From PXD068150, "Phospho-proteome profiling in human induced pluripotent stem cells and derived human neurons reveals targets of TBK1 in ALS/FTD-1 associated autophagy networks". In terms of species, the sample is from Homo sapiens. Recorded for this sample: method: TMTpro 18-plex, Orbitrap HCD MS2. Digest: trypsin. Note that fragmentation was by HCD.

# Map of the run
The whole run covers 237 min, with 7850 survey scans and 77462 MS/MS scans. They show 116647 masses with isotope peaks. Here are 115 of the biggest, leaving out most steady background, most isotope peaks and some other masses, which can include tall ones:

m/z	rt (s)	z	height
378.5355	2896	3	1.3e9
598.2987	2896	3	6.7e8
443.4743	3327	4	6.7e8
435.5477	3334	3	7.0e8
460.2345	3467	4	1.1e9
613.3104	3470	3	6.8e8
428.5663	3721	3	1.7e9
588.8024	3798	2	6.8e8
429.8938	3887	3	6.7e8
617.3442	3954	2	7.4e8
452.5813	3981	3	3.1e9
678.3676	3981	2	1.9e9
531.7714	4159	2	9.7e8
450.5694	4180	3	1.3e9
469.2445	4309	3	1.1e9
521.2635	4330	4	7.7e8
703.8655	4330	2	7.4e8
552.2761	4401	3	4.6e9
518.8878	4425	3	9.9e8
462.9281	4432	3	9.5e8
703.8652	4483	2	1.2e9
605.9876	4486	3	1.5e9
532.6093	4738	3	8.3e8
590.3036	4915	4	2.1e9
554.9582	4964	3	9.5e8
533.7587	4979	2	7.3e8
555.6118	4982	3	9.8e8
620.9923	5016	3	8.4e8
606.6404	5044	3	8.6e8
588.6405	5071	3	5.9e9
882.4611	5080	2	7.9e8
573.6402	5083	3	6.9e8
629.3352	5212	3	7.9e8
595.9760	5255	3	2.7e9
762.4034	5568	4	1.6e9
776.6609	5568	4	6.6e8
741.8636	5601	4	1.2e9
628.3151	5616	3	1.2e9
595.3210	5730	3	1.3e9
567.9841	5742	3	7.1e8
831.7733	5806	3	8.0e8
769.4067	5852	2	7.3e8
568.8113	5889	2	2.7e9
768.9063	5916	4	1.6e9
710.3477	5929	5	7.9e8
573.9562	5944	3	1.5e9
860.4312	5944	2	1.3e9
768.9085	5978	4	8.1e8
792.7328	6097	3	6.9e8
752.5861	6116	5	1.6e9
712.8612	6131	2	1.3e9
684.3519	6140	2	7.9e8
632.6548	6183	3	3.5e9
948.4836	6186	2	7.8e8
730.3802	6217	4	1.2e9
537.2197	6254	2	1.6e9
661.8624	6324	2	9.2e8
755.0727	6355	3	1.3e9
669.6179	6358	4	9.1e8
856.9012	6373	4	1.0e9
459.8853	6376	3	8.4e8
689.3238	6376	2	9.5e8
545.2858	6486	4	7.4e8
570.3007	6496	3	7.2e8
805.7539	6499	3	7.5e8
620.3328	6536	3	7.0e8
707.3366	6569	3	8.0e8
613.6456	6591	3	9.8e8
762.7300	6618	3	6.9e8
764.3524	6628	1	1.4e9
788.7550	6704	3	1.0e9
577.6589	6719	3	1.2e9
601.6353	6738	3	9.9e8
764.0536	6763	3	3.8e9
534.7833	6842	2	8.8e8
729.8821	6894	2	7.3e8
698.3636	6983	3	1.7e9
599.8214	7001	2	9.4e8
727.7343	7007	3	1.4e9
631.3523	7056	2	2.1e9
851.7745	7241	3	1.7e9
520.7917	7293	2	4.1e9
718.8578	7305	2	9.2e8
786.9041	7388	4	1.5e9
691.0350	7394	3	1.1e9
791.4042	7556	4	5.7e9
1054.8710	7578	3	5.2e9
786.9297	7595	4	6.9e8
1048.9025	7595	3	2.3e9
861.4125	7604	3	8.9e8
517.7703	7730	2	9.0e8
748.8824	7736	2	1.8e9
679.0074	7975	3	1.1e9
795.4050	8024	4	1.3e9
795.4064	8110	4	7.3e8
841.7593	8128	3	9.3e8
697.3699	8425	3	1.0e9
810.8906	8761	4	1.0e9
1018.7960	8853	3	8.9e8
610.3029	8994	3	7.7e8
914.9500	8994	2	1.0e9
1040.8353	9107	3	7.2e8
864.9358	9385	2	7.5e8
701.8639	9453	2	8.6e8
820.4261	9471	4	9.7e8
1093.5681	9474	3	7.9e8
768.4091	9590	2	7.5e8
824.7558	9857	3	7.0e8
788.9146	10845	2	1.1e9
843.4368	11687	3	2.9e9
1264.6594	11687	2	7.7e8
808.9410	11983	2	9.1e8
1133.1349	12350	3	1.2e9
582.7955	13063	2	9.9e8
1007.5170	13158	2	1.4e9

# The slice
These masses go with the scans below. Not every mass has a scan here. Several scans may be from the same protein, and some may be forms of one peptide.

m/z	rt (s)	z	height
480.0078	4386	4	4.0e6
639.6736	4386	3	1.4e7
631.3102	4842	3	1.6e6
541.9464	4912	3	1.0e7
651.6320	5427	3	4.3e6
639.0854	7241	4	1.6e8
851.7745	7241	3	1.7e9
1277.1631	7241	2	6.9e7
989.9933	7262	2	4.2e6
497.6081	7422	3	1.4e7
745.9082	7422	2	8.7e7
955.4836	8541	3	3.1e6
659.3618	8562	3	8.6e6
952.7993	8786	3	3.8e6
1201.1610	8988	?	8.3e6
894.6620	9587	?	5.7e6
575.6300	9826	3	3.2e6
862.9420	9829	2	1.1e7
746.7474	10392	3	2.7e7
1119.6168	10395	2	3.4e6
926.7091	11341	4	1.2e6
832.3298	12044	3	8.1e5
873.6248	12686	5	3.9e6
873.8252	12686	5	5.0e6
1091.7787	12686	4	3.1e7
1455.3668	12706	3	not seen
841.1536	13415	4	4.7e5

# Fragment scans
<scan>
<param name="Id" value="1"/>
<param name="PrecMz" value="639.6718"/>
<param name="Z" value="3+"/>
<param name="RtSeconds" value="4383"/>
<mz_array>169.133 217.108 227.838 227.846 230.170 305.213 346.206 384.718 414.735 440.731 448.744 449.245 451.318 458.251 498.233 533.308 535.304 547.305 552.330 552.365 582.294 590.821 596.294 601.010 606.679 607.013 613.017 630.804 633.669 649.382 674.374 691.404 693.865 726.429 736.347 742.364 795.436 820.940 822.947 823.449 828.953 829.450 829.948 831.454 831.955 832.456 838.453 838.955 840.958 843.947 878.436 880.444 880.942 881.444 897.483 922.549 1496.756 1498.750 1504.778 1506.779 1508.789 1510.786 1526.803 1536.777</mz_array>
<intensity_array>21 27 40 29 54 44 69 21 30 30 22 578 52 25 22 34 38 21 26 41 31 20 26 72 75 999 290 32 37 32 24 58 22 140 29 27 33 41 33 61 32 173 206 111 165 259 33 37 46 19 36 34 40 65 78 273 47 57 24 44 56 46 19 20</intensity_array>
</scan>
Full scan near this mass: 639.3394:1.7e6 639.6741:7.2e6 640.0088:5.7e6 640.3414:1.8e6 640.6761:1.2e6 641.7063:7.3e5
Peak labels:
| m/z | ion |
|---|---|
| 305.213 | intact tag |
| 346.206 | b3++ |
| 414.735 | b4++ |
| 449.245 | b5-H3PO4++ |
| 451.318 | y1+ |
| 498.233 | b5++ |
| 535.304 | b2+ |
| 547.305 | b7-H3PO4++ |
| 552.365 | y2+ |
| 590.821 | b8-H3PO4++ |
| 596.294 | b7++ |
| 607.013 | precursor-H3PO4+++ |
| 630.804 | b8-H2O++ |
| 633.669 | precursor-H2O+++ |
| 674.374 | b3-NH3+ |
| 691.404 | b3+ |
| 726.429 | y4+ |
| 897.483 | b5-H3PO4+ |
| 922.549 | y6+ |
Best candidate: (+304.21)-TERHS(+79.97)PVSSTK(+304.21)
How sure: confident
Protein: Ankyrin-2 (ANK2, Q01484)

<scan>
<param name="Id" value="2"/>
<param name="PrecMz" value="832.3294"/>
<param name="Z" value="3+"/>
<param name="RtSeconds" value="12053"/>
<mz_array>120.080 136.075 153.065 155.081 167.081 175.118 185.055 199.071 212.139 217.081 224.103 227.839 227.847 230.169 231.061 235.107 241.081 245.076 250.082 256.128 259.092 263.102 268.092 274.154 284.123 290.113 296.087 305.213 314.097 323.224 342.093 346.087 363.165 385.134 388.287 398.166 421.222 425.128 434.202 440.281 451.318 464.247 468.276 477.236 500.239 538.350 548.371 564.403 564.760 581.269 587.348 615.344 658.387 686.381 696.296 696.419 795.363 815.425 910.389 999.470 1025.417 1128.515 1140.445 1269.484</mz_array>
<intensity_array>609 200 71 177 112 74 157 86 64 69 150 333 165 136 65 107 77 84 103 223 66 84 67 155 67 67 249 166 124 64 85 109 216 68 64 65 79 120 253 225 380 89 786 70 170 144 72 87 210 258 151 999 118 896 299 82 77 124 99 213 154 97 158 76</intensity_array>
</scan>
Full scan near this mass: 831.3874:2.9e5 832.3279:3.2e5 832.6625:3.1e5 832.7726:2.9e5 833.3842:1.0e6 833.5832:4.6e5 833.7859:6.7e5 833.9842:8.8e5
Peak labels: no assignments
Best candidate: unknown

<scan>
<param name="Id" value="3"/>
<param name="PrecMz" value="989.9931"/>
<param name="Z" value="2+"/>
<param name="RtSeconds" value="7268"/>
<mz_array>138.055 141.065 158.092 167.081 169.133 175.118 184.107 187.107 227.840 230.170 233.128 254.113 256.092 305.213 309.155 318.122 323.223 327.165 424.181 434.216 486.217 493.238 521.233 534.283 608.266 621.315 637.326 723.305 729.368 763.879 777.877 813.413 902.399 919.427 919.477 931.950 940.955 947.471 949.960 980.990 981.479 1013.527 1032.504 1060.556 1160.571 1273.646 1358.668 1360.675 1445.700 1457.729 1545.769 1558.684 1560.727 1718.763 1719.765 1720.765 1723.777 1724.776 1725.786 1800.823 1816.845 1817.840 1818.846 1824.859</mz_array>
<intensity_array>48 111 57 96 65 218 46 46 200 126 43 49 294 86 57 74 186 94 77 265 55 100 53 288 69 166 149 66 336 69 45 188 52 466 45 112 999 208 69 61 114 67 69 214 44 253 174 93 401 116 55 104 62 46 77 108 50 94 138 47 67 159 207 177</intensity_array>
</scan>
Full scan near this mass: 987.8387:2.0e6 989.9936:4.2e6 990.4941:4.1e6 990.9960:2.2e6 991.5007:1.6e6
Peak labels:
| m/z | ion |
|---|---|
| 158.092 | y1-NH3+ |
| 175.118 | y1+ |
| 305.213 | intact tag |
| 309.155 | int. PTQ-H2O |
| 318.122 | y2-NH3+ |
| 327.165 | int. PTQ |
| 434.216 | y3+ |
| 486.217 | int. PVSSD |
| 534.283 | b2+ |
| 621.315 | b3+ |
| 723.305 | y6+ |
| 902.399 | y8-NH3+ |
| 919.427 | y8+ |
| 919.477 | a6+ |
| 947.471 | b6+ |
| 980.990 | precursor-H2O++ |
| 981.479 | precursor-NH3++ |
| 1032.504 | y9+ |
| 1060.556 | b7+ |
| 1160.571 | y10+ |
| 1358.668 | y12+ |
| 1445.700 | y13+ |
| 1545.769 | b12+ |
| 1560.727 | y14+ |
Best candidate: (+304.21)-NDSPTQIPVSSDVC(+57.02)R
How sure: confident
Protein: TBC1 domain family member 15 (TBC1D15, Q8TC07)

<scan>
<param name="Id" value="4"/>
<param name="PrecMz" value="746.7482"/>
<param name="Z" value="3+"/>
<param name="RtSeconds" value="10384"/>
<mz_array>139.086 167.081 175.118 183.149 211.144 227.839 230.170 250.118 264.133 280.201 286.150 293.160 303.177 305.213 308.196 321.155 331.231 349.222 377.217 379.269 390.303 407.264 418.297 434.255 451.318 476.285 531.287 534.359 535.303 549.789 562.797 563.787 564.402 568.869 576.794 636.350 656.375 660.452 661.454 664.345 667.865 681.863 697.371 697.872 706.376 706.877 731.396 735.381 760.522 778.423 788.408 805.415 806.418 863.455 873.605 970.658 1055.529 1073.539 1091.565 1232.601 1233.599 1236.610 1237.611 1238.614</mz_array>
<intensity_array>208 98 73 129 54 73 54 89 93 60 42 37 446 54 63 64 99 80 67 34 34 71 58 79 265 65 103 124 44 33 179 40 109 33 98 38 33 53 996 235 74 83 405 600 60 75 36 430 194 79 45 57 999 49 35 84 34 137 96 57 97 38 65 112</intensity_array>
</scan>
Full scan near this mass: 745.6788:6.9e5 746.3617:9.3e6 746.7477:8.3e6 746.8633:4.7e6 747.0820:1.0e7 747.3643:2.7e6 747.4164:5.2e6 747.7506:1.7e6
Peak labels:
| m/z | ion |
|---|---|
| 183.149 | int. PI-CO |
| 211.144 | int. PI |
| 305.213 | intact tag |
| 308.196 | int. PPI |
| 331.231 | y3++ |
| 407.264 | int. PPIV |
| 434.255 | b1+ |
| 451.318 | y1+ |
| 534.359 | y7++ |
| 535.303 | b2+ |
| 564.402 | y2+ |
| 568.869 | y8-H3PO4++ |
| 636.350 | a3+ |
| 661.454 | y3+ |
| 664.345 | b3+ |
| 735.381 | b4+ |
| 760.522 | y4+ |
| 778.423 | a5+ |
| 788.408 | b5-H2O+ |
| 806.418 | b5+ |
| 873.605 | y5+ |
| 970.658 | y6+ |
| 1073.539 | b8-H3PO4+ |
Best candidate: (+304.21)-ETEAAPTS(+79.97)PPIVPLK(+304.21)
How sure: probable
Protein: KAT8 regulatory NSL complex subunit 1 (KANSL1, Q7Z3B3)

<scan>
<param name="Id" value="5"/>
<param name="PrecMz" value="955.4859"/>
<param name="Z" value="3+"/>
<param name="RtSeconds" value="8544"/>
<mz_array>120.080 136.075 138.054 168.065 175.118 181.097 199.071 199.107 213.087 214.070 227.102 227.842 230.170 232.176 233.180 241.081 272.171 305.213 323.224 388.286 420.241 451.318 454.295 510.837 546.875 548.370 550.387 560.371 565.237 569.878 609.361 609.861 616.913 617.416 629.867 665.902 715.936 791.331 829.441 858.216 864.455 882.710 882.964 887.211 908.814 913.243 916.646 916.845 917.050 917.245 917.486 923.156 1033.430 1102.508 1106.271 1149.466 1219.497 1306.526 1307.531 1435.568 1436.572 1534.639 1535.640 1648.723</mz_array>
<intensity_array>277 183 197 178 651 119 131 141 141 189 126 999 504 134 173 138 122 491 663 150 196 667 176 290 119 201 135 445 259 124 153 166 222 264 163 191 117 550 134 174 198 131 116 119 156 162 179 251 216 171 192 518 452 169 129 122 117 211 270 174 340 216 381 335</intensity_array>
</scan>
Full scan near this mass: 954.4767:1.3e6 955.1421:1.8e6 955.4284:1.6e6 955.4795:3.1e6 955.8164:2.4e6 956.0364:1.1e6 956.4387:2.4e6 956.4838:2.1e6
Peak labels:
| m/z | ion |
|---|---|
| 175.118 | y1+ |
| 305.213 | intact tag |
| 454.295 | b3-H3PO4++ |
| 510.837 | b4-H3PO4++ |
| 560.371 | b5-H3PO4++ |
| 565.237 | y4+ |
| 609.361 | b5++ |
| 609.861 | b5++ isotope |
| 616.913 | b6-H3PO4++ |
| 617.416 | b6-H3PO4++ isotope |
| 665.902 | b6++ |
| 791.331 | y6+ |
| 1033.430 | y8+ |
| 1219.497 | y10+ |
| 1306.526 | y11+ |
| 1307.531 | y11+ isotope |
| 1435.568 | y12+ |
| 1534.639 | y13+ |
| 1535.640 | y13+ isotope |
Best candidate: (+304.21)-K(+304.21)TS(+79.97)LVIVESADNQPETC(+57.02)ER
How sure: likely
Alternative assignments: (+304.21)-K(+304.21)T(+79.97)SLVIVESADNQPETC(+57.02)ER (unlikely)
The peaks do not settle the modification site.
Protein: Ankyrin-2 (ANK2, Q01484)

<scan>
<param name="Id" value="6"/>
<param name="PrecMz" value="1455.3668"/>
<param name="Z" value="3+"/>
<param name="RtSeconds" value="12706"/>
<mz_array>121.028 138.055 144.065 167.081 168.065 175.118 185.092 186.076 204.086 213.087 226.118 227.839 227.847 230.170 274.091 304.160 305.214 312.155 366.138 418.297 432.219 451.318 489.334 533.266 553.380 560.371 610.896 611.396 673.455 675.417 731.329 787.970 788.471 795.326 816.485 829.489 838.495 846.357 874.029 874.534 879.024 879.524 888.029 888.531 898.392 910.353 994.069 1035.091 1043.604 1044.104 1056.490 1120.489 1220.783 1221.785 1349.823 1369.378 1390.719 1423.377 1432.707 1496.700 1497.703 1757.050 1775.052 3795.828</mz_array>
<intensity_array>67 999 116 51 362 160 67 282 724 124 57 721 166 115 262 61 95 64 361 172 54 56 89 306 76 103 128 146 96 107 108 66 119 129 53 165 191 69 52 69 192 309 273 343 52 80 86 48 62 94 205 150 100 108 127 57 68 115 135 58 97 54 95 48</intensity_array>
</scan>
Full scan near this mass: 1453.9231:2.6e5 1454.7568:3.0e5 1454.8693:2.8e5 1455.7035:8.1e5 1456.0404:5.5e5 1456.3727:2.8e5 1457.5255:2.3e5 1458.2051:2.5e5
Peak labels:
| m/z | ion |
|---|---|
| 175.118 | y1+ |
| 304.160 | y2+ |
| 305.214 | intact tag |
| 312.155 | int. VPD |
| 418.297 | b1+ |
| 432.219 | y3+ |
| 489.334 | b2+ |
| 533.266 | y4+ |
| 553.380 | b5++ |
| 560.371 | b3+ |
| 610.896 | b6++ |
| 611.396 | b6++ isotope |
| 673.455 | b4+ |
| 675.417 | b7++ |
| 731.329 | y6-CH4SO+ |
| 787.970 | b9++ |
| 788.471 | b9++ isotope |
| 795.326 | y6+ |
| 829.489 | b10-H2O++ |
| 838.495 | b10++ |
| 846.357 | y7-CH4SO+ |
| 879.024 | b11-H2O++ |
| 879.524 | b11-NH3++ |
| 888.029 | b11++ |
| 888.531 | b11++ isotope |
| 910.353 | y7+ |
| 994.069 | b13++ |
| 1035.091 | b14-NH3++ |
| 1043.604 | b14++ |
| 1044.104 | b14++ isotope |
| 1056.490 | y9-CH4SO+ |
| 1120.489 | y9+ |
| 1220.783 | b6+ |
| 1221.785 | b6+ isotope |
| 1349.823 | b7+ |
| 1496.700 | y13-H3PO4+ |
| 1497.703 | y13-H3PO4+ isotope |
| 1757.050 | b11-H2O+ |
| 1775.052 | b11+ |
Best candidate: (+304.21)-LAALK(+304.21)DEPQTVPDVPSFGES(+79.97)PPLS(+79.97)PIDM(+15.99)DTQER
How sure: likely
Alternative assignments: (+304.21)-LAALK(+304.21)DEPQTVPDVPS(+79.97)FGESPPLS(+79.97)PIDM(+15.99)DTQER (unlikely); (+304.21)-LAALK(+304.21)DEPQTVPDVPS(+79.97)FGES(+79.97)PPLSPIDM(+15.99)DTQER (unlikely)
The peaks do not settle the modification site.
Protein: Transcription factor JunD (JUND, P17535)

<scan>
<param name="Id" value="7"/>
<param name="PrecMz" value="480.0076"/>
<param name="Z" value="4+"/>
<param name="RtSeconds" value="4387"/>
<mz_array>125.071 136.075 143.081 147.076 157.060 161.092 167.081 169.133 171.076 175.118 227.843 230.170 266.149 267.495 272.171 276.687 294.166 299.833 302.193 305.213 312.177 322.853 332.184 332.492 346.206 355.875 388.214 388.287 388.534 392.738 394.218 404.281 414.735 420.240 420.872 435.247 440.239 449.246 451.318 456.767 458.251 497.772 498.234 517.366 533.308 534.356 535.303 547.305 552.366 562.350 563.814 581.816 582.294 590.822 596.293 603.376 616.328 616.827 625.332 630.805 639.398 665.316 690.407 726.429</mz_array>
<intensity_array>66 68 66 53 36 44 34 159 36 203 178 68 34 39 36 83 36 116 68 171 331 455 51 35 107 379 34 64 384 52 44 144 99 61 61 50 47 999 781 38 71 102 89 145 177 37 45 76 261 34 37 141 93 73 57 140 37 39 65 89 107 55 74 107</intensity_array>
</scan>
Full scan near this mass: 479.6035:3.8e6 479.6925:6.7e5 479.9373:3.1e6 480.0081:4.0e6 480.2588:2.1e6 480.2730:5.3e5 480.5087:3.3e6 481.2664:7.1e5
Same neutral mass as scan 1, in a different charge state and at about the same time. Shared peaks include scan 1's b2+, b3++, b4++, b5++, b7++, y1+, y2+ and y4+.
Peak labels:
| m/z | ion |
|---|---|
| 276.687 | y2++ |
| 305.213 | intact tag |
| 332.492 | b5+++ |
| 346.206 | b3++ |
| 414.735 | b4++ |
| 449.246 | b5-H3PO4++ |
| 451.318 | y1+ |
| 497.772 | b6-H3PO4++ |
| 498.234 | b5++ |
| 534.356 | y2-H2O+ |
| 535.303 | b2+ |
| 547.305 | b7-H3PO4++ |
| 552.366 | y2+ |
| 590.822 | b8-H3PO4++ |
| 596.293 | b7++ |
| 630.805 | b8-H2O++ |
| 639.398 | y3+ |
| 726.429 | y4+ |
Best candidate: (+304.21)-TERHS(+79.97)PVSSTK(+304.21)
How sure: confident
Protein: Ankyrin-2 (ANK2, Q01484)

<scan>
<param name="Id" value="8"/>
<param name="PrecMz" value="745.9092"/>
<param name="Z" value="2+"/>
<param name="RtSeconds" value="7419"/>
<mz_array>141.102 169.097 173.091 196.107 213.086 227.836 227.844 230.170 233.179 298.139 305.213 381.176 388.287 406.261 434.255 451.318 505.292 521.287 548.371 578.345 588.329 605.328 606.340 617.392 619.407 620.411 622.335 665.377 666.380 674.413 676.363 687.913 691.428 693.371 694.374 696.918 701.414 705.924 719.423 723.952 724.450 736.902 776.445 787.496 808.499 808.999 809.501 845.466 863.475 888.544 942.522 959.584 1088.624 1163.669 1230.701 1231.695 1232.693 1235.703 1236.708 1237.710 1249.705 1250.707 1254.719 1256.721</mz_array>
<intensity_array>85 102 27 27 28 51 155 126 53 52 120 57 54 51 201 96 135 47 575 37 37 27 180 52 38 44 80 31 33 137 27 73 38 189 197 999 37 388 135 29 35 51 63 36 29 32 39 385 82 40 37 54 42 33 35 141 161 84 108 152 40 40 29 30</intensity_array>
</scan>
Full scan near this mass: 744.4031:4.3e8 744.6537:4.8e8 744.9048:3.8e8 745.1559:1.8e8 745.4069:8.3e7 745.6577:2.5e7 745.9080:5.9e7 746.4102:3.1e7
Peak labels:
| m/z | ion |
|---|---|
| 173.091 | int. AT |
| 305.213 | intact tag |
| 406.261 | a1+ |
| 434.255 | b1+ |
| 451.318 | y1+ |
| 505.292 | b2+ |
| 548.371 | y2+ |
| 578.345 | a3+ |
| 588.329 | b3-H2O+ |
| 606.340 | b3+ |
| 617.392 | y3-H3PO4+ |
| 674.413 | y4-H3PO4+ |
| 691.428 | a4+ |
| 696.918 | precursor-H3PO4++ |
| 701.414 | b4-H2O+ |
| 719.423 | b4+ |
| 736.902 | precursor-H2O++ |
| 776.445 | b5+ |
| 787.496 | y5-H3PO4+ |
| 845.466 | b6-H3PO4+ |
| 888.544 | y6-H3PO4+ |
| 942.522 | b7-H3PO4+ |
| 959.584 | y7-H3PO4+ |
Best candidate: (+304.21)-EATLGS(+79.97)PK(+304.21)
How sure: confident
Protein: Ankyrin-2 (ANK2, Q01484)

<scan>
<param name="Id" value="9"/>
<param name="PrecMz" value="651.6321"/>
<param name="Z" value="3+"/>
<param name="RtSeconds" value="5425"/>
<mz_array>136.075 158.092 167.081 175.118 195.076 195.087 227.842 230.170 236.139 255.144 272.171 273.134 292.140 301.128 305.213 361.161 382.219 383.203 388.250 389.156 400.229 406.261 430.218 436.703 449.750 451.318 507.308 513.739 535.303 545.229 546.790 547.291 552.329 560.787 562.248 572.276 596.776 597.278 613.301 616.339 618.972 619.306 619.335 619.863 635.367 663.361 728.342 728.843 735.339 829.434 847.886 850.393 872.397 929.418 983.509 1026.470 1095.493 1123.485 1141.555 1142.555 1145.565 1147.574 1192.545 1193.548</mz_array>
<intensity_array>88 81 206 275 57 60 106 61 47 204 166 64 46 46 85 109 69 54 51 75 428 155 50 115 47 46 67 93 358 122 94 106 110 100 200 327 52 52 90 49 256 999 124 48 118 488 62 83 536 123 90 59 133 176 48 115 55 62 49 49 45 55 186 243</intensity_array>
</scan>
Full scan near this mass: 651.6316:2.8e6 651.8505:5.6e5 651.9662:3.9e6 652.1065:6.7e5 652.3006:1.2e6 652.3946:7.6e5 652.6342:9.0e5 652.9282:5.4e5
Peak labels:
| m/z | ion |
|---|---|
| 136.075 | imm. Y |
| 158.092 | y1-NH3+ |
| 175.118 | y1+ |
| 195.087 | int. GH |
| 255.144 | y2-NH3+ |
| 272.171 | y2+ |
| 273.134 | int. HY-CO |
| 292.140 | int. PGH |
| 301.128 | int. HY |
| 305.213 | intact tag |
| 382.219 | y3-H2O+ |
| 383.203 | y3-NH3+ |
| 400.229 | y3+ |
| 406.261 | b1+ |
| 436.703 | y7++ |
| 507.308 | a2+ |
| 513.739 | y9++ |
| 535.303 | b2+ |
| 560.787 | b8-H3PO4++ |
| 572.276 | y5+ |
| 596.776 | y11-H3PO4++ |
| 597.278 | y11-H3PO4++ isotope |
| 618.972 | precursor-H3PO4+++ |
| 635.367 | a3+ |
| 663.361 | b3+ |
| 728.342 | b11-H3PO4++ |
| 728.843 | b11-H3PO4++ isotope |
| 735.339 | y6+ |
| 829.434 | b5-H3PO4+ |
| 872.397 | y7+ |
| 929.418 | y8+ |
| 983.509 | b7-H3PO4+ |
| 1026.470 | y9+ |
| 1095.493 | y10-H3PO4+ |
| 1192.545 | y11-H3PO4+ |
| 1193.548 | y11-H3PO4+ isotope |
Best candidate: (+304.21)-TEQPS(+79.97)PGHYGDQPR
How sure: confident
Protein: Transcription factor SOX-8 (SOX8, P57073)

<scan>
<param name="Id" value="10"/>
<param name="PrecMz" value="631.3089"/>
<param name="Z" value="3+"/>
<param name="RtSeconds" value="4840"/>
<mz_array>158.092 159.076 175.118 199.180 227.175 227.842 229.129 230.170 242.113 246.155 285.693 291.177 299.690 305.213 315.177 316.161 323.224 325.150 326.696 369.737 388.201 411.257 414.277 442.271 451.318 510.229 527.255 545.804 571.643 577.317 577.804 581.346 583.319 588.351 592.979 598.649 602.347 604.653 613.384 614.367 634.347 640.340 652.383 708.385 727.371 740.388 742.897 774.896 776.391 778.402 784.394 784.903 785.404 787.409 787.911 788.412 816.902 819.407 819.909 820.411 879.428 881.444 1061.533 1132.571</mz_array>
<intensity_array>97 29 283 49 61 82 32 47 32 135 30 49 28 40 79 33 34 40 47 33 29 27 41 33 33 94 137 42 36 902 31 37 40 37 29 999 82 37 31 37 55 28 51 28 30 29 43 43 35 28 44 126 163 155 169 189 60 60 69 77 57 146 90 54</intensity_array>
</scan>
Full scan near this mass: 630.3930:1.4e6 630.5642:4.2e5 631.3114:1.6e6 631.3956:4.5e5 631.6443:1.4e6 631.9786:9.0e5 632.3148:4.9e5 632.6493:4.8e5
Peak labels:
| m/z | ion |
|---|---|
| 158.092 | y1-NH3+ |
| 175.118 | y1+ |
| 229.129 | y2-NH3+ |
| 242.113 | int. PGS |
| 246.155 | y2+ |
| 291.177 | b2-NH3++ |
| 299.690 | b2++ |
| 305.213 | intact tag |
| 315.177 | y3-H3PO4+ |
| 326.696 | b3-NH3++ |
| 414.277 | a1+ |
| 442.271 | b1+ |
| 527.255 | y5-H3PO4+ |
| 577.804 | b8++ |
| 581.346 | b2-NH3+ |
| 598.649 | precursor-H3PO4+++ |
| 634.347 | b9++ |
| 640.340 | y6-H3PO4+ |
| 652.383 | b3-NH3+ |
| 727.371 | y7-H3PO4+ |
| 740.388 | b11++ |
| 774.896 | b12-H3PO4++ |
| 784.394 | y8-H3PO4+ |
| 881.444 | y9-H3PO4+ |
Best candidate: (+304.21)-HRAPM(+15.99)PGSLPDS(+79.97)AR
How sure: confident
Protein: KAT8 regulatory NSL complex subunit 1 (KANSL1, Q7Z3B3)

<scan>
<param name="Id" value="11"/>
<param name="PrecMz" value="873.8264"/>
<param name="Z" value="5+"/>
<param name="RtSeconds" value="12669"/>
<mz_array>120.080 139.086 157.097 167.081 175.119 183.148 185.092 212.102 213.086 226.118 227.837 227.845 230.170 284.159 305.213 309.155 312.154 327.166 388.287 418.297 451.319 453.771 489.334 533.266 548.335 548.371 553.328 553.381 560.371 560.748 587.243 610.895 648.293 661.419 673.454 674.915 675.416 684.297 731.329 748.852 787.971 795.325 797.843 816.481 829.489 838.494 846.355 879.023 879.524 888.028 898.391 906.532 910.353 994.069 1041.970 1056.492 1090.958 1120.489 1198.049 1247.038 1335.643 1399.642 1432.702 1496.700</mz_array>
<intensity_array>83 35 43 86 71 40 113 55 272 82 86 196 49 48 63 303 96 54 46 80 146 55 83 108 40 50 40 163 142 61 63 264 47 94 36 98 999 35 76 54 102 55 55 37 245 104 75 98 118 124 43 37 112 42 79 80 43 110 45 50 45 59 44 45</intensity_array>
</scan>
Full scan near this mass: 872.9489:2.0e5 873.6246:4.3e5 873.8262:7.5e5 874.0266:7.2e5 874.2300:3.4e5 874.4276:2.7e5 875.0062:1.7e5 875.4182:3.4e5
Peak labels:
| m/z | ion |
|---|---|
| 120.080 | imm. F |
| 157.097 | int. PS-CO |
| 167.081 | int. PS-H2O |
| 175.119 | y1+ |
| 185.092 | int. PS |
| 213.086 | int. PD |
| 226.118 | int. PQ |
| 284.159 | int. VPS |
| 305.213 | intact tag |
| 309.155 | int. PQT-H2O |
| 312.154 | int. VPD |
| 327.166 | int. PQT |
| 418.297 | b1+ |
| 489.334 | b2+ |
| 533.266 | y4+ |
| 548.335 | int. K(+304.21)D |
| 553.381 | b5++ |
| 560.371 | b3+ |
| 560.748 | y9++ |
| 610.895 | b6++ |
| 648.293 | y5+ |
| 661.419 | int. LK(+304.21)D |
| 673.454 | b4+ |
| 675.416 | b7++ |
| 731.329 | y6-CH4SO+ |
| 748.852 | y13-H3PO4++ |
| 787.971 | b9++ |
| 795.325 | y6+ |
| 797.843 | y13++ |
| 829.489 | b10-H2O++ |
| 838.494 | b10++ |
| 846.355 | y7-CH4SO+ |
| 879.023 | b11-H2O++ |
| 879.524 | b11-H2O++ isotope |
| 888.028 | b11++ |
| 910.353 | y7+ |
| 994.069 | b13++ |
| 1056.492 | y9-CH4SO+ |
| 1090.958 | y19-H3PO4++ |
| 1120.489 | y9+ |
| 1399.642 | y12-H3PO4+ |
| 1496.700 | y13-H3PO4+ |
Best candidate: (+304.21)-LAALK(+304.21)DEPQTVPDVPSFGES(+79.97)PPLS(+79.97)PIDM(+15.99)DTQER as its M+1 isotope
How sure: probable
Alternative assignments: (+304.21)-LAALK(+304.21)DEPQTVPDVPS(+79.97)FGESPPLS(+79.97)PIDM(+15.99)DTQER as its M+1 isotope (unlikely)
The peaks do not settle the modification site.
Protein: Transcription factor JunD (JUND, P17535)

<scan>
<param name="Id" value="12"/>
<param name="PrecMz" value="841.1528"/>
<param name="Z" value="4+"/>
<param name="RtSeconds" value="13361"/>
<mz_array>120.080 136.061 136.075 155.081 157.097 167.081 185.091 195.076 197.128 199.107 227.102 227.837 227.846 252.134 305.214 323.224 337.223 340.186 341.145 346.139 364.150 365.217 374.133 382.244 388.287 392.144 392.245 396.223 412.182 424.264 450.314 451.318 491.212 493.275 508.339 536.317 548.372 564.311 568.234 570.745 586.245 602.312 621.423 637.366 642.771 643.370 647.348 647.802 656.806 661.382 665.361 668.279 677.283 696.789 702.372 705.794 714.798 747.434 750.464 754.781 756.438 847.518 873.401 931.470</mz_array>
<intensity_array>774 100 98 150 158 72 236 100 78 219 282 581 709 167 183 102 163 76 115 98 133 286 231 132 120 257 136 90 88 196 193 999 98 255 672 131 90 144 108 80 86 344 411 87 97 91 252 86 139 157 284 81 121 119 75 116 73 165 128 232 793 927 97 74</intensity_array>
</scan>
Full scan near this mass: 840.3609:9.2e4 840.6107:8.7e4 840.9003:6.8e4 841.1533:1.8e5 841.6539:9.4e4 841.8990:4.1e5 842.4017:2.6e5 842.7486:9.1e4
Peak labels:
| m/z | ion |
|---|---|
| 252.134 | int. PPG |
| 305.214 | intact tag |
| 340.186 | int. PEL |
| 365.217 | int. LPPG |
| 392.245 | b1+ |
| 396.223 | int. PGLQ |
| 424.264 | y5++ |
| 451.318 | y1+ |
| 493.275 | int. PPGLQ |
| 508.339 | y2+ |
| 564.311 | int. PPGLQA |
| 621.423 | y3+ |
| 661.382 | b4-H3PO4+ |
| 747.434 | y12-H2O++ |
| 750.464 | y4+ |
| 756.438 | y12++ |
| 847.518 | y5+ |
| 873.401 | b5+ |
Best candidate: (+304.21)-SSS(+79.97)LNS(+79.97)TDS(+79.97)GSGLLPPGLQATPELGK(+304.21)
How sure: unlikely
Alternative assignments: (+304.21)-SSS(+79.97)LNS(+79.97)TDSGS(+79.97)GLLPPGLQATPELGK(+304.21) (unlikely); (+304.21)-SSS(+79.97)LNS(+79.97)T(+79.97)DSGSGLLPPGLQATPELGK(+304.21) (unlikely); (+304.21)-SS(+79.97)SLNS(+79.97)TDS(+79.97)GSGLLPPGLQATPELGK(+304.21) (unlikely)
The peaks do not settle the modification site.
Protein: Tectonin beta-propeller repeat-containing protein 2 (TECPR2, O15040), if the peptide is right

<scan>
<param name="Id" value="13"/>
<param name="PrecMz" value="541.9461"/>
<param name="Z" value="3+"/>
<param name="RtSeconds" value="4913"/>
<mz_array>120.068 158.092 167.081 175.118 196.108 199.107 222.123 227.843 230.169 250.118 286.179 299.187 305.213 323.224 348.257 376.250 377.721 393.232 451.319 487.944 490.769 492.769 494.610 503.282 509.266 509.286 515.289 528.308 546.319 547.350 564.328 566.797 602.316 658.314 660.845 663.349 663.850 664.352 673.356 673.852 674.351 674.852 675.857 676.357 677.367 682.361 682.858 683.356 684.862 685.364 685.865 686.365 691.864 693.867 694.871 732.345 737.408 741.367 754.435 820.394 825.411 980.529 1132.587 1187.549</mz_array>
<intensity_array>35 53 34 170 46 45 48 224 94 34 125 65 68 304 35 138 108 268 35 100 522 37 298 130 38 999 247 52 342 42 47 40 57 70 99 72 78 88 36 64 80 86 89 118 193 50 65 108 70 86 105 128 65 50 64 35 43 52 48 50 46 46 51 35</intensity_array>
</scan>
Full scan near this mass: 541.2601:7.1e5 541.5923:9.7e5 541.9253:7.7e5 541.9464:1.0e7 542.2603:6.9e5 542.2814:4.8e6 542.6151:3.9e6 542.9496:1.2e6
Peak labels: no assignments
Best candidate: not identified

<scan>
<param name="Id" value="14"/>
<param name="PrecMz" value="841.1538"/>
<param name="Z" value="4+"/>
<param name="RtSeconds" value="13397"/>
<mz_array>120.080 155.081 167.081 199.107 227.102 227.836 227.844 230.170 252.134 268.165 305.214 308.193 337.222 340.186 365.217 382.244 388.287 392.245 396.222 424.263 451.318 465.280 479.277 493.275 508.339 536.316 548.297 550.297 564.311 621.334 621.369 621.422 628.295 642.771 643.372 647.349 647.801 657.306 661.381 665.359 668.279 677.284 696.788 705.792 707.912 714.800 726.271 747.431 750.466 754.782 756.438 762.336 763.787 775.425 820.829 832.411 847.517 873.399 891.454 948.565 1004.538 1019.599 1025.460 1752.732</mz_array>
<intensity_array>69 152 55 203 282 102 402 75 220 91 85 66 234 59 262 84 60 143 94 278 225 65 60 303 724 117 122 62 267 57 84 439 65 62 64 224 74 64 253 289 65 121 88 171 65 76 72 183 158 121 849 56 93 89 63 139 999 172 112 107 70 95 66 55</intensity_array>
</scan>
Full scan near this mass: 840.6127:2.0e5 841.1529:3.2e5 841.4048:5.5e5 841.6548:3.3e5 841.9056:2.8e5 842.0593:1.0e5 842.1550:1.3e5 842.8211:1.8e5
Peak labels:
| m/z | ion |
|---|---|
| 155.081 | int. PG |
| 199.107 | int. TP |
| 227.102 | int. PE |
| 252.134 | int. PPG |
| 268.165 | int. PGL |
| 305.214 | intact tag |
| 340.186 | int. PEL |
| 365.217 | int. LPPG |
| 392.245 | b1+ |
| 396.222 | int. PGLQ |
| 424.263 | y5++ |
| 451.318 | y1+ |
| 479.277 | b2+ |
| 493.275 | int. PPGLQ |
| 508.339 | y2+ |
| 548.297 | b3-H3PO4+ |
| 564.311 | int. PPGLQA |
| 621.422 | y3+ |
| 661.381 | b4-H3PO4+ |
| 707.912 | y11++ |
| 747.431 | y12-H2O++ |
| 750.466 | y4+ |
| 756.438 | y12++ |
| 775.425 | b5-H3PO4+ |
| 847.517 | y5+ |
| 873.399 | b5+ |
| 948.565 | y6+ |
| 1019.599 | y7+ |
| 1752.732 | b14-H3PO4+ |
Best candidate: (+304.21)-SSS(+79.97)LNS(+79.97)TDS(+79.97)GSGLLPPGLQATPELGK(+304.21)
How sure: unlikely
Alternative assignments: (+304.21)-SSS(+79.97)LNS(+79.97)TDSGS(+79.97)GLLPPGLQATPELGK(+304.21) (unlikely); (+304.21)-SSS(+79.97)LNSTDS(+79.97)GS(+79.97)GLLPPGLQATPELGK(+304.21) (unlikely); (+304.21)-SSS(+79.97)LNS(+79.97)T(+79.97)DSGSGLLPPGLQATPELGK(+304.21) (unlikely)
The peaks do not settle the modification site.
Protein: Tectonin beta-propeller repeat-containing protein 2 (TECPR2, O15040), if the peptide is right

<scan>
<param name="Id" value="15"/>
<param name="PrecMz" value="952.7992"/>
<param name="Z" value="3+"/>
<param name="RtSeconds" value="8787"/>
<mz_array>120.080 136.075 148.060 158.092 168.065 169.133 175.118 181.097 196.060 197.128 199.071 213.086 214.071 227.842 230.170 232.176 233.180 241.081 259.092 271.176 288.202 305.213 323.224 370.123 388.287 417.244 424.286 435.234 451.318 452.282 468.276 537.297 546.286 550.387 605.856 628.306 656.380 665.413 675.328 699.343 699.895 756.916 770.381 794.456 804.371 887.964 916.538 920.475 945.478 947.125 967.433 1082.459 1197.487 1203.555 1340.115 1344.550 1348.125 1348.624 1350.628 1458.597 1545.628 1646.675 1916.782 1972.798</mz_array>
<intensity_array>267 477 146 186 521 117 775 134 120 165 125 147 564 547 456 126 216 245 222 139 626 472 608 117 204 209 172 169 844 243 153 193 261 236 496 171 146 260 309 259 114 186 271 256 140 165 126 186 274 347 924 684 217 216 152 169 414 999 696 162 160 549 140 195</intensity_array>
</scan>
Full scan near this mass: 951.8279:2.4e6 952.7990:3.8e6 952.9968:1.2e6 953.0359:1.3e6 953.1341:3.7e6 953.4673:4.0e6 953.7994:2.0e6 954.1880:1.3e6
Peak labels:
| m/z | ion |
|---|---|
| 120.080 | imm. F |
| 136.075 | imm. Y |
| 158.092 | y1-NH3+ |
| 175.118 | y1+ |
| 241.081 | int. EE-H2O |
| 259.092 | int. EE |
| 271.176 | y2-NH3+ |
| 288.202 | y2+ |
| 305.213 | intact tag |
| 417.244 | y3+ |
| 424.286 | a1+ |
| 452.282 | b1+ |
| 546.286 | y4+ |
| 605.856 | b6++ |
| 656.380 | b7++ |
| 675.328 | y5+ |
| 699.895 | b8++ |
| 756.916 | b9++ |
| 804.371 | y6+ |
| 887.964 | b11++ |
| 945.478 | b12++ |
| 947.125 | precursor-NH3+++ |
| 967.433 | y7+ |
| 1082.459 | y8+ |
| 1197.487 | y9+ |
| 1344.550 | y10+ |
| 1458.597 | y11+ |
| 1545.628 | y12+ |
| 1646.675 | y13+ |
| 1972.798 | y17+ |
Best candidate: (+304.21)-FK(+304.21)GPGDTSNFDDYEEEEIR
How sure: confident
Protein: cAMP-dependent protein kinase catalytic subunit alpha (PRKACA, P17612)

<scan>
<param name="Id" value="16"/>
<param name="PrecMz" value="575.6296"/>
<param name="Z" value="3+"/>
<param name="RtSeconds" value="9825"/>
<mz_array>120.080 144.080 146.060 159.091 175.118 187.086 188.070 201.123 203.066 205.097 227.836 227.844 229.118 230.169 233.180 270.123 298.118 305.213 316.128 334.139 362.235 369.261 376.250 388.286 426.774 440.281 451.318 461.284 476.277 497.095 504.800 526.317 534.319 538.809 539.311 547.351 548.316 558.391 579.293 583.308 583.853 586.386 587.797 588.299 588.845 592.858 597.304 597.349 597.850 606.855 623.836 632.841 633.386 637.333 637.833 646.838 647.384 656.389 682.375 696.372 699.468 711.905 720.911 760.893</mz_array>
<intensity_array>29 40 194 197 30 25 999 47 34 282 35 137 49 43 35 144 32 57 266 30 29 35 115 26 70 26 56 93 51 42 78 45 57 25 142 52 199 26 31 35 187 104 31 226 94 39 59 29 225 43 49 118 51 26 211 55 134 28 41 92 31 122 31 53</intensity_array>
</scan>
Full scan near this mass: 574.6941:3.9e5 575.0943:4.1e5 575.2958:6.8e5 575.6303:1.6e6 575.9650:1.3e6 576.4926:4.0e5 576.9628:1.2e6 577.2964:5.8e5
Peak labels:
| m/z | ion |
|---|---|
| 159.091 | imm. W |
| 187.086 | y1-H2O+ |
| 201.123 | int. VE-CO |
| 205.097 | y1+ |
| 229.118 | int. VE |
| 305.213 | intact tag |
| 316.128 | y2-H2O+ |
| 334.139 | y2+ |
| 369.261 | b1++ |
| 426.774 | b2++ |
| 461.284 | b3-H3PO4++ |
| 504.800 | b4-H3PO4++ |
| 548.316 | b5-H3PO4++ |
| 588.299 | b5-H2O++ |
| 597.304 | b5++ |
| 597.850 | b6-H3PO4++ |
| 637.833 | b6-H2O++ |
| 646.838 | b6++ |
| 647.384 | b7-H3PO4++ |
| 696.372 | b7++ |
| 711.905 | b8-H3PO4++ |
| 760.893 | b8++ |
Best candidate: (+304.21)-K(+304.21)DS(+79.97)SSVVEW
How sure: probable
Alternative assignments: (+304.21)-K(+304.21)DSS(+79.97)SVVEW (unlikely)
The peaks do not settle the modification site.
Protein: TBC1 domain family member 15 (TBC1D15, Q8TC07)

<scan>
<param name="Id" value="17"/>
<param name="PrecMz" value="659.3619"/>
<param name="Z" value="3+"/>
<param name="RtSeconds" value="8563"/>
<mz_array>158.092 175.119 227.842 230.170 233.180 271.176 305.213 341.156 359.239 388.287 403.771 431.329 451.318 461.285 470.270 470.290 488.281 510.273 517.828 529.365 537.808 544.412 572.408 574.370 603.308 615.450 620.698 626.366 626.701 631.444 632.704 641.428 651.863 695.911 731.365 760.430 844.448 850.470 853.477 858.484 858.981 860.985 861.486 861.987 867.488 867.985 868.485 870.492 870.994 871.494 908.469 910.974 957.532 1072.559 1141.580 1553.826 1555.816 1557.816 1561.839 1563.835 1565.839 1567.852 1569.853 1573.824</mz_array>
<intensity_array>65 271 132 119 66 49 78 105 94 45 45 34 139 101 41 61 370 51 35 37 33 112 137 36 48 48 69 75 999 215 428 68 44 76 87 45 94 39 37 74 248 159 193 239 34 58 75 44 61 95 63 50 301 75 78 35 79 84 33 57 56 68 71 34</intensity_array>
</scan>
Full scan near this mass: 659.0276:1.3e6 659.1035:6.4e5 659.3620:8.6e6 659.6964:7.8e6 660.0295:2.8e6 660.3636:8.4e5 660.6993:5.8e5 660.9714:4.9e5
Peak labels:
| m/z | ion |
|---|---|
| 158.092 | y1-NH3+ |
| 175.119 | y1+ |
| 271.176 | y2-NH3+ |
| 305.213 | intact tag |
| 359.239 | y3+ |
| 403.771 | b2-H3PO4++ |
| 461.285 | b3-H3PO4++ |
| 470.270 | y4-H2O+ |
| 488.281 | y4+ |
| 510.273 | b3++ |
| 517.828 | b4-H3PO4++ |
| 574.370 | b5-H3PO4++ |
| 603.308 | y5+ |
| 626.701 | precursor-H3PO4+++ |
| 695.911 | b7-H3PO4++ |
| 731.365 | y6+ |
| 760.430 | b8-H3PO4++ |
| 844.448 | y7+ |
| 957.532 | y8+ |
| 1072.559 | y9+ |
| 1141.580 | y10-H3PO4+ |
Best candidate: (+304.21)-K(+304.21)S(+79.97)DLIQDEALR
How sure: confident
Protein: E3 SUMO-protein ligase NSE2 (NSMCE2, Q96MF7)

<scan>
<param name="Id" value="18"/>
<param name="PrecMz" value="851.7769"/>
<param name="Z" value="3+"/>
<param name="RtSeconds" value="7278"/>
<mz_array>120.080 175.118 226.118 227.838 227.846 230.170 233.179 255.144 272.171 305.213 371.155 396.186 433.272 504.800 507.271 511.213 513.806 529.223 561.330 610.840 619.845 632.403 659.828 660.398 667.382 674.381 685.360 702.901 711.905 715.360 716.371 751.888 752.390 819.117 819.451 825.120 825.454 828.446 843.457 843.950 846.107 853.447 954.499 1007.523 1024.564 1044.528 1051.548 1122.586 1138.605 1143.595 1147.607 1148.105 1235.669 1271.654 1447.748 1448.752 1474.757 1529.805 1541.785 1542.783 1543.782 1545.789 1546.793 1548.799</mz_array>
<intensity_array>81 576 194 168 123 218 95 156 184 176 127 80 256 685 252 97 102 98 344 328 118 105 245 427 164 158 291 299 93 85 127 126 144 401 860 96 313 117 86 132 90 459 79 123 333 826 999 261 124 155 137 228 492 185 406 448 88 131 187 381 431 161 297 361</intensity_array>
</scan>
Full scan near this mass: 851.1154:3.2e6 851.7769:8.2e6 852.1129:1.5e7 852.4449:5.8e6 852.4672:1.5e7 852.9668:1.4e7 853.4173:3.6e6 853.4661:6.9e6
Peak labels:
| m/z | ion |
|---|---|
| 175.118 | y1+ |
| 226.118 | int. PQ |
| 255.144 | y2-NH3+ |
| 272.171 | y2+ |
| 305.213 | intact tag |
| 504.800 | b4-H3PO4++ |
| 507.271 | b2+ |
| 610.840 | b6-H3PO4++ |
| 659.828 | b6++ |
| 667.382 | b7-H3PO4++ |
| 685.360 | y6+ |
| 702.901 | b8-H3PO4++ |
| 716.371 | b7++ |
| 751.888 | b8++ |
| 752.390 | b8++ isotope |
| 819.117 | precursor-H3PO4+++ |
| 819.451 | precursor-H3PO4+++ isotope |
| 846.107 | precursor-NH3+++ |
| 853.447 | y8+ |
| 954.499 | y9+ |
| 1051.548 | y10+ |
| 1122.586 | y11+ |
| 1235.669 | y12+ |
| 1447.748 | y14+ |
| 1448.752 | y14+ isotope |
Best candidate: (+304.21)-SDK(+304.21)S(+79.97)PDLAPTPAPQSTPR
How sure: confident
Protein: Eukaryotic translation initiation factor 2A (EIF2A, Q9BY44)

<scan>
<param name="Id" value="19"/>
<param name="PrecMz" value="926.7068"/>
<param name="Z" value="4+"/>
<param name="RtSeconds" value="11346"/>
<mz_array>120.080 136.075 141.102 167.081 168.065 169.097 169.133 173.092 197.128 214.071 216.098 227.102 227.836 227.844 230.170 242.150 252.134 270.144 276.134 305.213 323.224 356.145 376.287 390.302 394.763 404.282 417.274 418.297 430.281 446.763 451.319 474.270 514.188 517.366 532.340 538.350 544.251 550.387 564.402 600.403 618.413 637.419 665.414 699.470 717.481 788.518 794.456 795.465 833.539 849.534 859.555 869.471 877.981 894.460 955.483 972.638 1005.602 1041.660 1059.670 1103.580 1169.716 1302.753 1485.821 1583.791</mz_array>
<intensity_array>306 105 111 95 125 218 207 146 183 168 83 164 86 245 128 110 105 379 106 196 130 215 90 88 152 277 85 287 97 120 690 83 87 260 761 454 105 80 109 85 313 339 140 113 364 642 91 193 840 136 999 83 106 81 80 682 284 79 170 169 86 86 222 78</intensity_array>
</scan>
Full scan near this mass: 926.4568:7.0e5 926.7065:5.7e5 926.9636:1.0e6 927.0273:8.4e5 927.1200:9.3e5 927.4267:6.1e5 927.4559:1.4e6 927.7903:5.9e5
Peak labels:
| m/z | ion |
|---|---|
| 120.080 | imm. F |
| 305.213 | intact tag |
| 356.145 | int. PEE |
| 376.287 | a1+ |
| 404.282 | b1+ |
| 417.274 | y5++ |
| 451.319 | y1+ |
| 532.340 | b2+ |
| 538.350 | y2+ |
| 637.419 | y3+ |
| 795.465 | b5-H3PO4+ |
| 833.539 | y5+ |
| 1005.602 | b7-H3PO4+ |
| 1103.580 | b7+ |
Best candidate: (+304.21)-VQPPS(+79.97)PLPSSM(+15.99)DSN(+0.98)SSPEEVQFQPVVSK(+304.21) as its M+1 isotope
How sure: possible
Alternative assignments: (+304.21)-VQPPS(+79.97)PLPSSM(+15.99)DSNSSPEEVQ(+0.98)FQPVVSK(+304.21) as its M+1 isotope (unlikely); (+304.21)-VQPPS(+79.97)PLPSSM(+15.99)DSNSSPEEVQFQ(+0.98)PVVSK(+304.21) as its M+1 isotope (unlikely); (+304.21)-VQPPS(+79.97)PLPSSM(+15.99)DSNSSPEEVQFQPVVSK(+304.21) as its M+2 isotope (unlikely)
The extra dalton could be deamidation or an isotope peak.
Protein: Ankyrin-2 (ANK2, Q01484)

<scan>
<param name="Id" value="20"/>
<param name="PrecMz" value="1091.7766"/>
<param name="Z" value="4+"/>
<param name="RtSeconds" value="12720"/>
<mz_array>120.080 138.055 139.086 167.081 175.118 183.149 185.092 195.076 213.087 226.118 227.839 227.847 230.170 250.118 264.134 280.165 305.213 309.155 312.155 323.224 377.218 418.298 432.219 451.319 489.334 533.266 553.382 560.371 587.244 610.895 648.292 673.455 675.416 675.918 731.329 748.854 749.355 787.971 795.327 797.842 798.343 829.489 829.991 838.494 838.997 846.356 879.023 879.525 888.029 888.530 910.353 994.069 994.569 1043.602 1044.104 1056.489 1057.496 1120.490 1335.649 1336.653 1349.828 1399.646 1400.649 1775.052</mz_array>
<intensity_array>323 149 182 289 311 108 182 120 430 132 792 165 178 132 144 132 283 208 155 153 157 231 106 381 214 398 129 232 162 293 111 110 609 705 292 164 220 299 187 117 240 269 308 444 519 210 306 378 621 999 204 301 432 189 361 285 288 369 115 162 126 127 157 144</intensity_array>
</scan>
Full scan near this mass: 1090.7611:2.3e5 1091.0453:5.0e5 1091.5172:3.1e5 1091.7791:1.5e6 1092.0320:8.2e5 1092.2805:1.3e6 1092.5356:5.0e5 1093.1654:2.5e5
Peak labels:
| m/z | ion |
|---|---|
| 120.080 | imm. F |
| 167.081 | int. PS-H2O |
| 175.118 | y1+ |
| 185.092 | int. PS |
| 213.087 | int. PD |
| 226.118 | int. PQ |
| 305.213 | intact tag |
| 312.155 | int. VPD |
| 418.298 | b1+ |
| 432.219 | y3+ |
| 489.334 | b2+ |
| 533.266 | y4+ |
| 553.382 | b5++ |
| 560.371 | b3+ |
| 610.895 | b6++ |
| 648.292 | y5+ |
| 673.455 | b4+ |
| 675.416 | b7++ |
| 675.918 | b7++ isotope |
| 731.329 | y6-CH4SO+ |
| 748.854 | y13-H3PO4++ |
| 749.355 | y13-H3PO4++ isotope |
| 787.971 | b9++ |
| 795.327 | y6+ |
| 797.842 | y13++ |
| 829.489 | b10-H2O++ |
| 829.991 | b10-H2O++ isotope |
| 838.494 | b10++ |
| 838.997 | b10++ isotope |
| 846.356 | y7-CH4SO+ |
| 879.023 | b11-H2O++ |
| 879.525 | b11-H2O++ isotope |
| 888.029 | b11++ |
| 888.530 | b11++ isotope |
| 910.353 | y7+ |
| 994.069 | b13++ |
| 994.569 | b13++ isotope |
| 1043.602 | b14++ |
| 1044.104 | b14++ isotope |
| 1056.489 | y9-CH4SO+ |
| 1057.496 | y9-CH4SO+ isotope |
| 1120.490 | y9+ |
| 1349.828 | b7+ |
| 1399.646 | y12-H3PO4+ |
| 1400.649 | y12-H3PO4+ isotope |
| 1775.052 | b11+ |
Best candidate: (+304.21)-LAALK(+304.21)DEPQTVPDVPSFGES(+79.97)PPLS(+79.97)PIDM(+15.99)DTQER
How sure: probable
Alternative assignments: (+304.21)-LAALK(+304.21)DEPQTVPDVPS(+79.97)FGESPPLS(+79.97)PIDM(+15.99)DTQER (unlikely)
The peaks do not settle the modification site.
Protein: Transcription factor JunD (JUND, P17535)

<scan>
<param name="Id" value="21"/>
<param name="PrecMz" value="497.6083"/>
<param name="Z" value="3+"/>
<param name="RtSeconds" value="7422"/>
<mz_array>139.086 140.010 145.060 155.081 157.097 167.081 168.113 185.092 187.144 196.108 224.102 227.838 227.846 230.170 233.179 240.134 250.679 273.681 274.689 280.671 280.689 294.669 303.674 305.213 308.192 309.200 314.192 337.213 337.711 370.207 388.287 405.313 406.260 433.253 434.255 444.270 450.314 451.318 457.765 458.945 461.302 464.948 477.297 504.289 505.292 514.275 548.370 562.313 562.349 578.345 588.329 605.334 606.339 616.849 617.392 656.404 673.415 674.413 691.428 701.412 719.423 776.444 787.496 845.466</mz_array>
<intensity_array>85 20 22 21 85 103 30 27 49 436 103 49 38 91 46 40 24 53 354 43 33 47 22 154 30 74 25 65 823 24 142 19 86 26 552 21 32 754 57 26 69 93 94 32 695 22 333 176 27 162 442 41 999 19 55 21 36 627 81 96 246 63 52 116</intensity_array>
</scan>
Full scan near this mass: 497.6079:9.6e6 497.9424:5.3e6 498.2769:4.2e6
Same neutral mass as scan 8, in a different charge state and at about the same time. Shared peaks include that scan's b1+, b2+, b3+, b4+, b5+, y1+ and y2+.
Peak labels:
| m/z | ion |
|---|---|
| 274.689 | y2++ |
| 305.213 | intact tag |
| 309.200 | y3-H3PO4++ |
| 337.711 | y4-H3PO4++ |
| 406.260 | a1+ |
| 434.255 | b1+ |
| 451.318 | y1+ |
| 464.948 | precursor-H3PO4+++ |
| 477.297 | a2+ |
| 505.292 | b2+ |
| 548.370 | y2+ |
| 578.345 | a3+ |
| 588.329 | b3-H2O+ |
| 606.339 | b3+ |
| 617.392 | y3-H3PO4+ |
| 674.413 | y4-H3PO4+ |
| 691.428 | a4+ |
| 701.412 | b4-H2O+ |
| 719.423 | b4+ |
| 776.444 | b5+ |
| 787.496 | y5-H3PO4+ |
| 845.466 | b6-H3PO4+ |
Best candidate: (+304.21)-EATLGS(+79.97)PK(+304.21)
How sure: confident
Protein: Ankyrin-2 (ANK2, Q01484)

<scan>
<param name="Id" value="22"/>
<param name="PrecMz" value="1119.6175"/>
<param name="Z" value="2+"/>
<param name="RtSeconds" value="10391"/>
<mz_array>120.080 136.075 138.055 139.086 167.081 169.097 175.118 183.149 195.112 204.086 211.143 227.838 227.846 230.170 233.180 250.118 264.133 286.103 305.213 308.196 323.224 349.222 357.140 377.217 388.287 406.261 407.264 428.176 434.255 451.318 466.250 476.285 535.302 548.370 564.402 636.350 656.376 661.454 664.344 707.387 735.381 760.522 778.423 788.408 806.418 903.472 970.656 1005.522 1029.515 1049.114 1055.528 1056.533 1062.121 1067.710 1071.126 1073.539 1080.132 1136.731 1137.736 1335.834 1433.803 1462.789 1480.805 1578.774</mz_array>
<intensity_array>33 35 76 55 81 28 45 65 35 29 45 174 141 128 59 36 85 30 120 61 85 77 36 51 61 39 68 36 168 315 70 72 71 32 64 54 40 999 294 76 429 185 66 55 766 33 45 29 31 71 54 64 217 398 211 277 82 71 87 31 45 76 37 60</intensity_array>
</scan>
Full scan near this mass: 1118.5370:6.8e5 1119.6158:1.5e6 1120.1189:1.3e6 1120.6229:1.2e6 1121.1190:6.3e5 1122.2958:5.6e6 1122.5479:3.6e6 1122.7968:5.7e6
The same neutral mass as scan 4, at another charge and at about the same time. Shared peaks include that scan's b3+, b4+, b5+, y1+, y2+, y3+, y4+ and y6+.
Peak labels:
| m/z | ion |
|---|---|
| 169.097 | int. AP |
| 183.149 | int. PI-CO |
| 195.112 | int. PP |
| 211.143 | int. PI |
| 305.213 | intact tag |
| 308.196 | int. PPI |
| 406.261 | a1+ |
| 407.264 | int. PPIV |
| 434.255 | b1+ |
| 451.318 | y1+ |
| 535.302 | b2+ |
| 564.402 | y2+ |
| 636.350 | a3+ |
| 661.454 | y3+ |
| 664.344 | b3+ |
| 707.387 | a4+ |
| 735.381 | b4+ |
| 760.522 | y4+ |
| 778.423 | a5+ |
| 788.408 | b5-H2O+ |
| 806.418 | b5+ |
| 903.472 | b6+ |
| 970.656 | y6+ |
| 1067.710 | y7+ |
| 1073.539 | b8-H3PO4+ |
| 1136.731 | y8-H3PO4+ |
| 1137.736 | y8-H3PO4+ isotope |
Best candidate: (+304.21)-ETEAAPTS(+79.97)PPIVPLK(+304.21)
How sure: probable
Protein: KAT8 regulatory NSL complex subunit 1 (KANSL1, Q7Z3B3)

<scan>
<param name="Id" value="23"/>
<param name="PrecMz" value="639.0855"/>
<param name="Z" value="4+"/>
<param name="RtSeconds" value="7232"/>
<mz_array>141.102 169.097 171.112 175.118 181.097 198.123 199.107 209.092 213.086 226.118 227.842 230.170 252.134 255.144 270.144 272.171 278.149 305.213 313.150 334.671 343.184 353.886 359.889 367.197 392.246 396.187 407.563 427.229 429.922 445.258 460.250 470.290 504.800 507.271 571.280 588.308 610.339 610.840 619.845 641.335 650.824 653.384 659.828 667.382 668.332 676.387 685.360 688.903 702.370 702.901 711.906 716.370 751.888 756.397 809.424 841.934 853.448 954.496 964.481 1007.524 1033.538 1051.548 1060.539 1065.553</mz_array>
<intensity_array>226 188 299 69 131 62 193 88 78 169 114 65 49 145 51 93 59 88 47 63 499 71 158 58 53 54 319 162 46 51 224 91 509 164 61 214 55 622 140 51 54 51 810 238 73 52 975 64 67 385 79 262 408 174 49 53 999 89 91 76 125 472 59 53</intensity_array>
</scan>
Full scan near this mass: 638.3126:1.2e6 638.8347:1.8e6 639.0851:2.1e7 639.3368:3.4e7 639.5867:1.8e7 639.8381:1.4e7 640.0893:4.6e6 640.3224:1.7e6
The same neutral mass as scan 18, in a different charge state. The peaks in common include that scan's b7++, b8++, y1+, y2+, y6+, y8+, y9+ and y10+.
Peak labels:
| m/z | ion |
|---|---|
| 141.102 | int. AP-CO |
| 169.097 | int. AP |
| 171.112 | int. PT-CO |
| 175.118 | y1+ |
| 181.097 | int. PT-H2O |
| 198.123 | int. PQ-CO |
| 199.107 | int. PT |
| 213.086 | int. PD |
| 226.118 | int. PQ |
| 252.134 | int. APT-H2O |
| 255.144 | y2-NH3+ |
| 270.144 | int. APT |
| 272.171 | y2+ |
| 305.213 | intact tag |
| 313.150 | int. PQS |
| 334.671 | y6-NH3++ |
| 343.184 | y6++ |
| 367.197 | int. APTP |
| 392.246 | b1+ |
| 427.229 | y8++ |
| 460.250 | y4+ |
| 470.290 | b3++ |
| 504.800 | b4-H3PO4++ |
| 507.271 | b2+ |
| 571.280 | y5-NH3+ |
| 588.308 | y5+ |
| 610.840 | b6-H3PO4++ |
| 650.824 | b6-H2O++ |
| 659.828 | b6++ |
| 667.382 | b7-H3PO4++ |
| 668.332 | y6-NH3+ |
| 685.360 | y6+ |
| 702.901 | b8-H3PO4++ |
| 716.370 | b7++ |
| 751.888 | b8++ |
| 756.397 | y7+ |
| 841.934 | b10-H2O++ |
| 853.448 | y8+ |
| 954.496 | y9+ |
| 1033.538 | y10-H2O+ |
| 1051.548 | y10+ |
Best candidate: (+304.21)-SDK(+304.21)S(+79.97)PDLAPTPAPQSTPR
How sure: confident
Protein: Eukaryotic translation initiation factor 2A (EIF2A, Q9BY44)

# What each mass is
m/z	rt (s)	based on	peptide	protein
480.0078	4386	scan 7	(+304.21)-TERHS(+79.97)PVSSTK(+304.21)	ANK2
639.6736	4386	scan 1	(+304.21)-TERHS(+79.97)PVSSTK(+304.21)	ANK2
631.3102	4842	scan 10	(+304.21)-HRAPM(+15.99)PGSLPDS(+79.97)AR	KANSL1
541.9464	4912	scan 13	not assigned	-
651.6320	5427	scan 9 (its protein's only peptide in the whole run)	(+304.21)-TEQPS(+79.97)PGHYGDQPR	SOX8 (rests on one peptide)
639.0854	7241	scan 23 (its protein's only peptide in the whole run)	(+304.21)-SDK(+304.21)S(+79.97)PDLAPTPAPQSTPR	EIF2A (rests on one peptide)
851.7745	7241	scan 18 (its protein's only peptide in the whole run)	(+304.21)-SDK(+304.21)S(+79.97)PDLAPTPAPQSTPR	EIF2A (rests on one peptide)
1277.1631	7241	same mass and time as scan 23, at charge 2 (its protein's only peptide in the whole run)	(+304.21)-SDK(+304.21)S(+79.97)PDLAPTPAPQSTPR	EIF2A (rests on one peptide)
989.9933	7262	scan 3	(+304.21)-NDSPTQIPVSSDVC(+57.02)R	TBC1D15
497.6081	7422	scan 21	(+304.21)-EATLGS(+79.97)PK(+304.21)	ANK2
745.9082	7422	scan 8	(+304.21)-EATLGS(+79.97)PK(+304.21)	ANK2
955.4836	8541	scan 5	(+304.21)-K(+304.21)TS(+79.97)LVIVESADNQPETC(+57.02)ER (site uncertain)	ANK2
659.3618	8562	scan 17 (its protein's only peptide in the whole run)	(+304.21)-K(+304.21)S(+79.97)DLIQDEALR	NSMCE2 (rests on one peptide)
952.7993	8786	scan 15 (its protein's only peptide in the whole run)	(+304.21)-FK(+304.21)GPGDTSNFDDYEEEEIR	PRKACA (rests on one peptide)
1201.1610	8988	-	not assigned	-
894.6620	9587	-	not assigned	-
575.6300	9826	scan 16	(+304.21)-K(+304.21)DS(+79.97)SSVVEW (site uncertain)	TBC1D15
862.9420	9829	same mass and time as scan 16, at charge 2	(+304.21)-K(+304.21)DS(+79.97)SSVVEW (site uncertain)	TBC1D15
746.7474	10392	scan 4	(+304.21)-ETEAAPTS(+79.97)PPIVPLK(+304.21)	KANSL1
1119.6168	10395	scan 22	(+304.21)-ETEAAPTS(+79.97)PPIVPLK(+304.21)	KANSL1
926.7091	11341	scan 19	(+304.21)-VQPPS(+79.97)PLPSSM(+15.99)DSN(+0.98)SSPEEVQFQPVVSK(+304.21) as its M+1 isotope (uncertain)	ANK2
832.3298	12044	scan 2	not assigned	-
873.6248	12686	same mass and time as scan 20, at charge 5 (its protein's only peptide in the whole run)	(+304.21)-LAALK(+304.21)DEPQTVPDVPSFGES(+79.97)PPLS(+79.97)PIDM(+15.99)DTQER (site uncertain)	JUND (rests on one peptide)
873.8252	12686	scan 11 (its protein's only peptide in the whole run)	(+304.21)-LAALK(+304.21)DEPQTVPDVPSFGES(+79.97)PPLS(+79.97)PIDM(+15.99)DTQER as its M+1 isotope (site uncertain)	JUND (rests on one peptide)
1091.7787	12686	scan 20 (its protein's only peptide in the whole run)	(+304.21)-LAALK(+304.21)DEPQTVPDVPSFGES(+79.97)PPLS(+79.97)PIDM(+15.99)DTQER (site uncertain)	JUND (rests on one peptide)
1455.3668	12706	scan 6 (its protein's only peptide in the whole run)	(+304.21)-LAALK(+304.21)DEPQTVPDVPSFGES(+79.97)PPLS(+79.97)PIDM(+15.99)DTQER (site uncertain)	JUND (rests on one peptide)
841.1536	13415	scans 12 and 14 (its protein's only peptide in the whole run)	(+304.21)-SSS(+79.97)LNS(+79.97)TDS(+79.97)GSGLLPPGLQATPELGK(+304.21) (only a guess)	TECPR2, if the peptide is right (rests on one peptide)

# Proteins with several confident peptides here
- Scans 1, 5, 7, 8, 19 and 21: 4 peptides of Ankyrin-2 (ANK2, Q01484). These scans cover residues 1887-1897, 2310-2317, 2689-2716 and 3843-3861 of its 3957 residues.
- Scans 3 and 16: 2 peptides of TBC1 domain family member 15 (TBC1D15, Q8TC07). These scans cover residues 68-76 and 673-687 of its 691 residues.
- Scans 4, 10 and 22: 2 peptides of KAT8 regulatory NSL complex subunit 1 (KANSL1, Q7Z3B3). These scans cover residues 707-720 and 1075-1089 of its 1105 residues.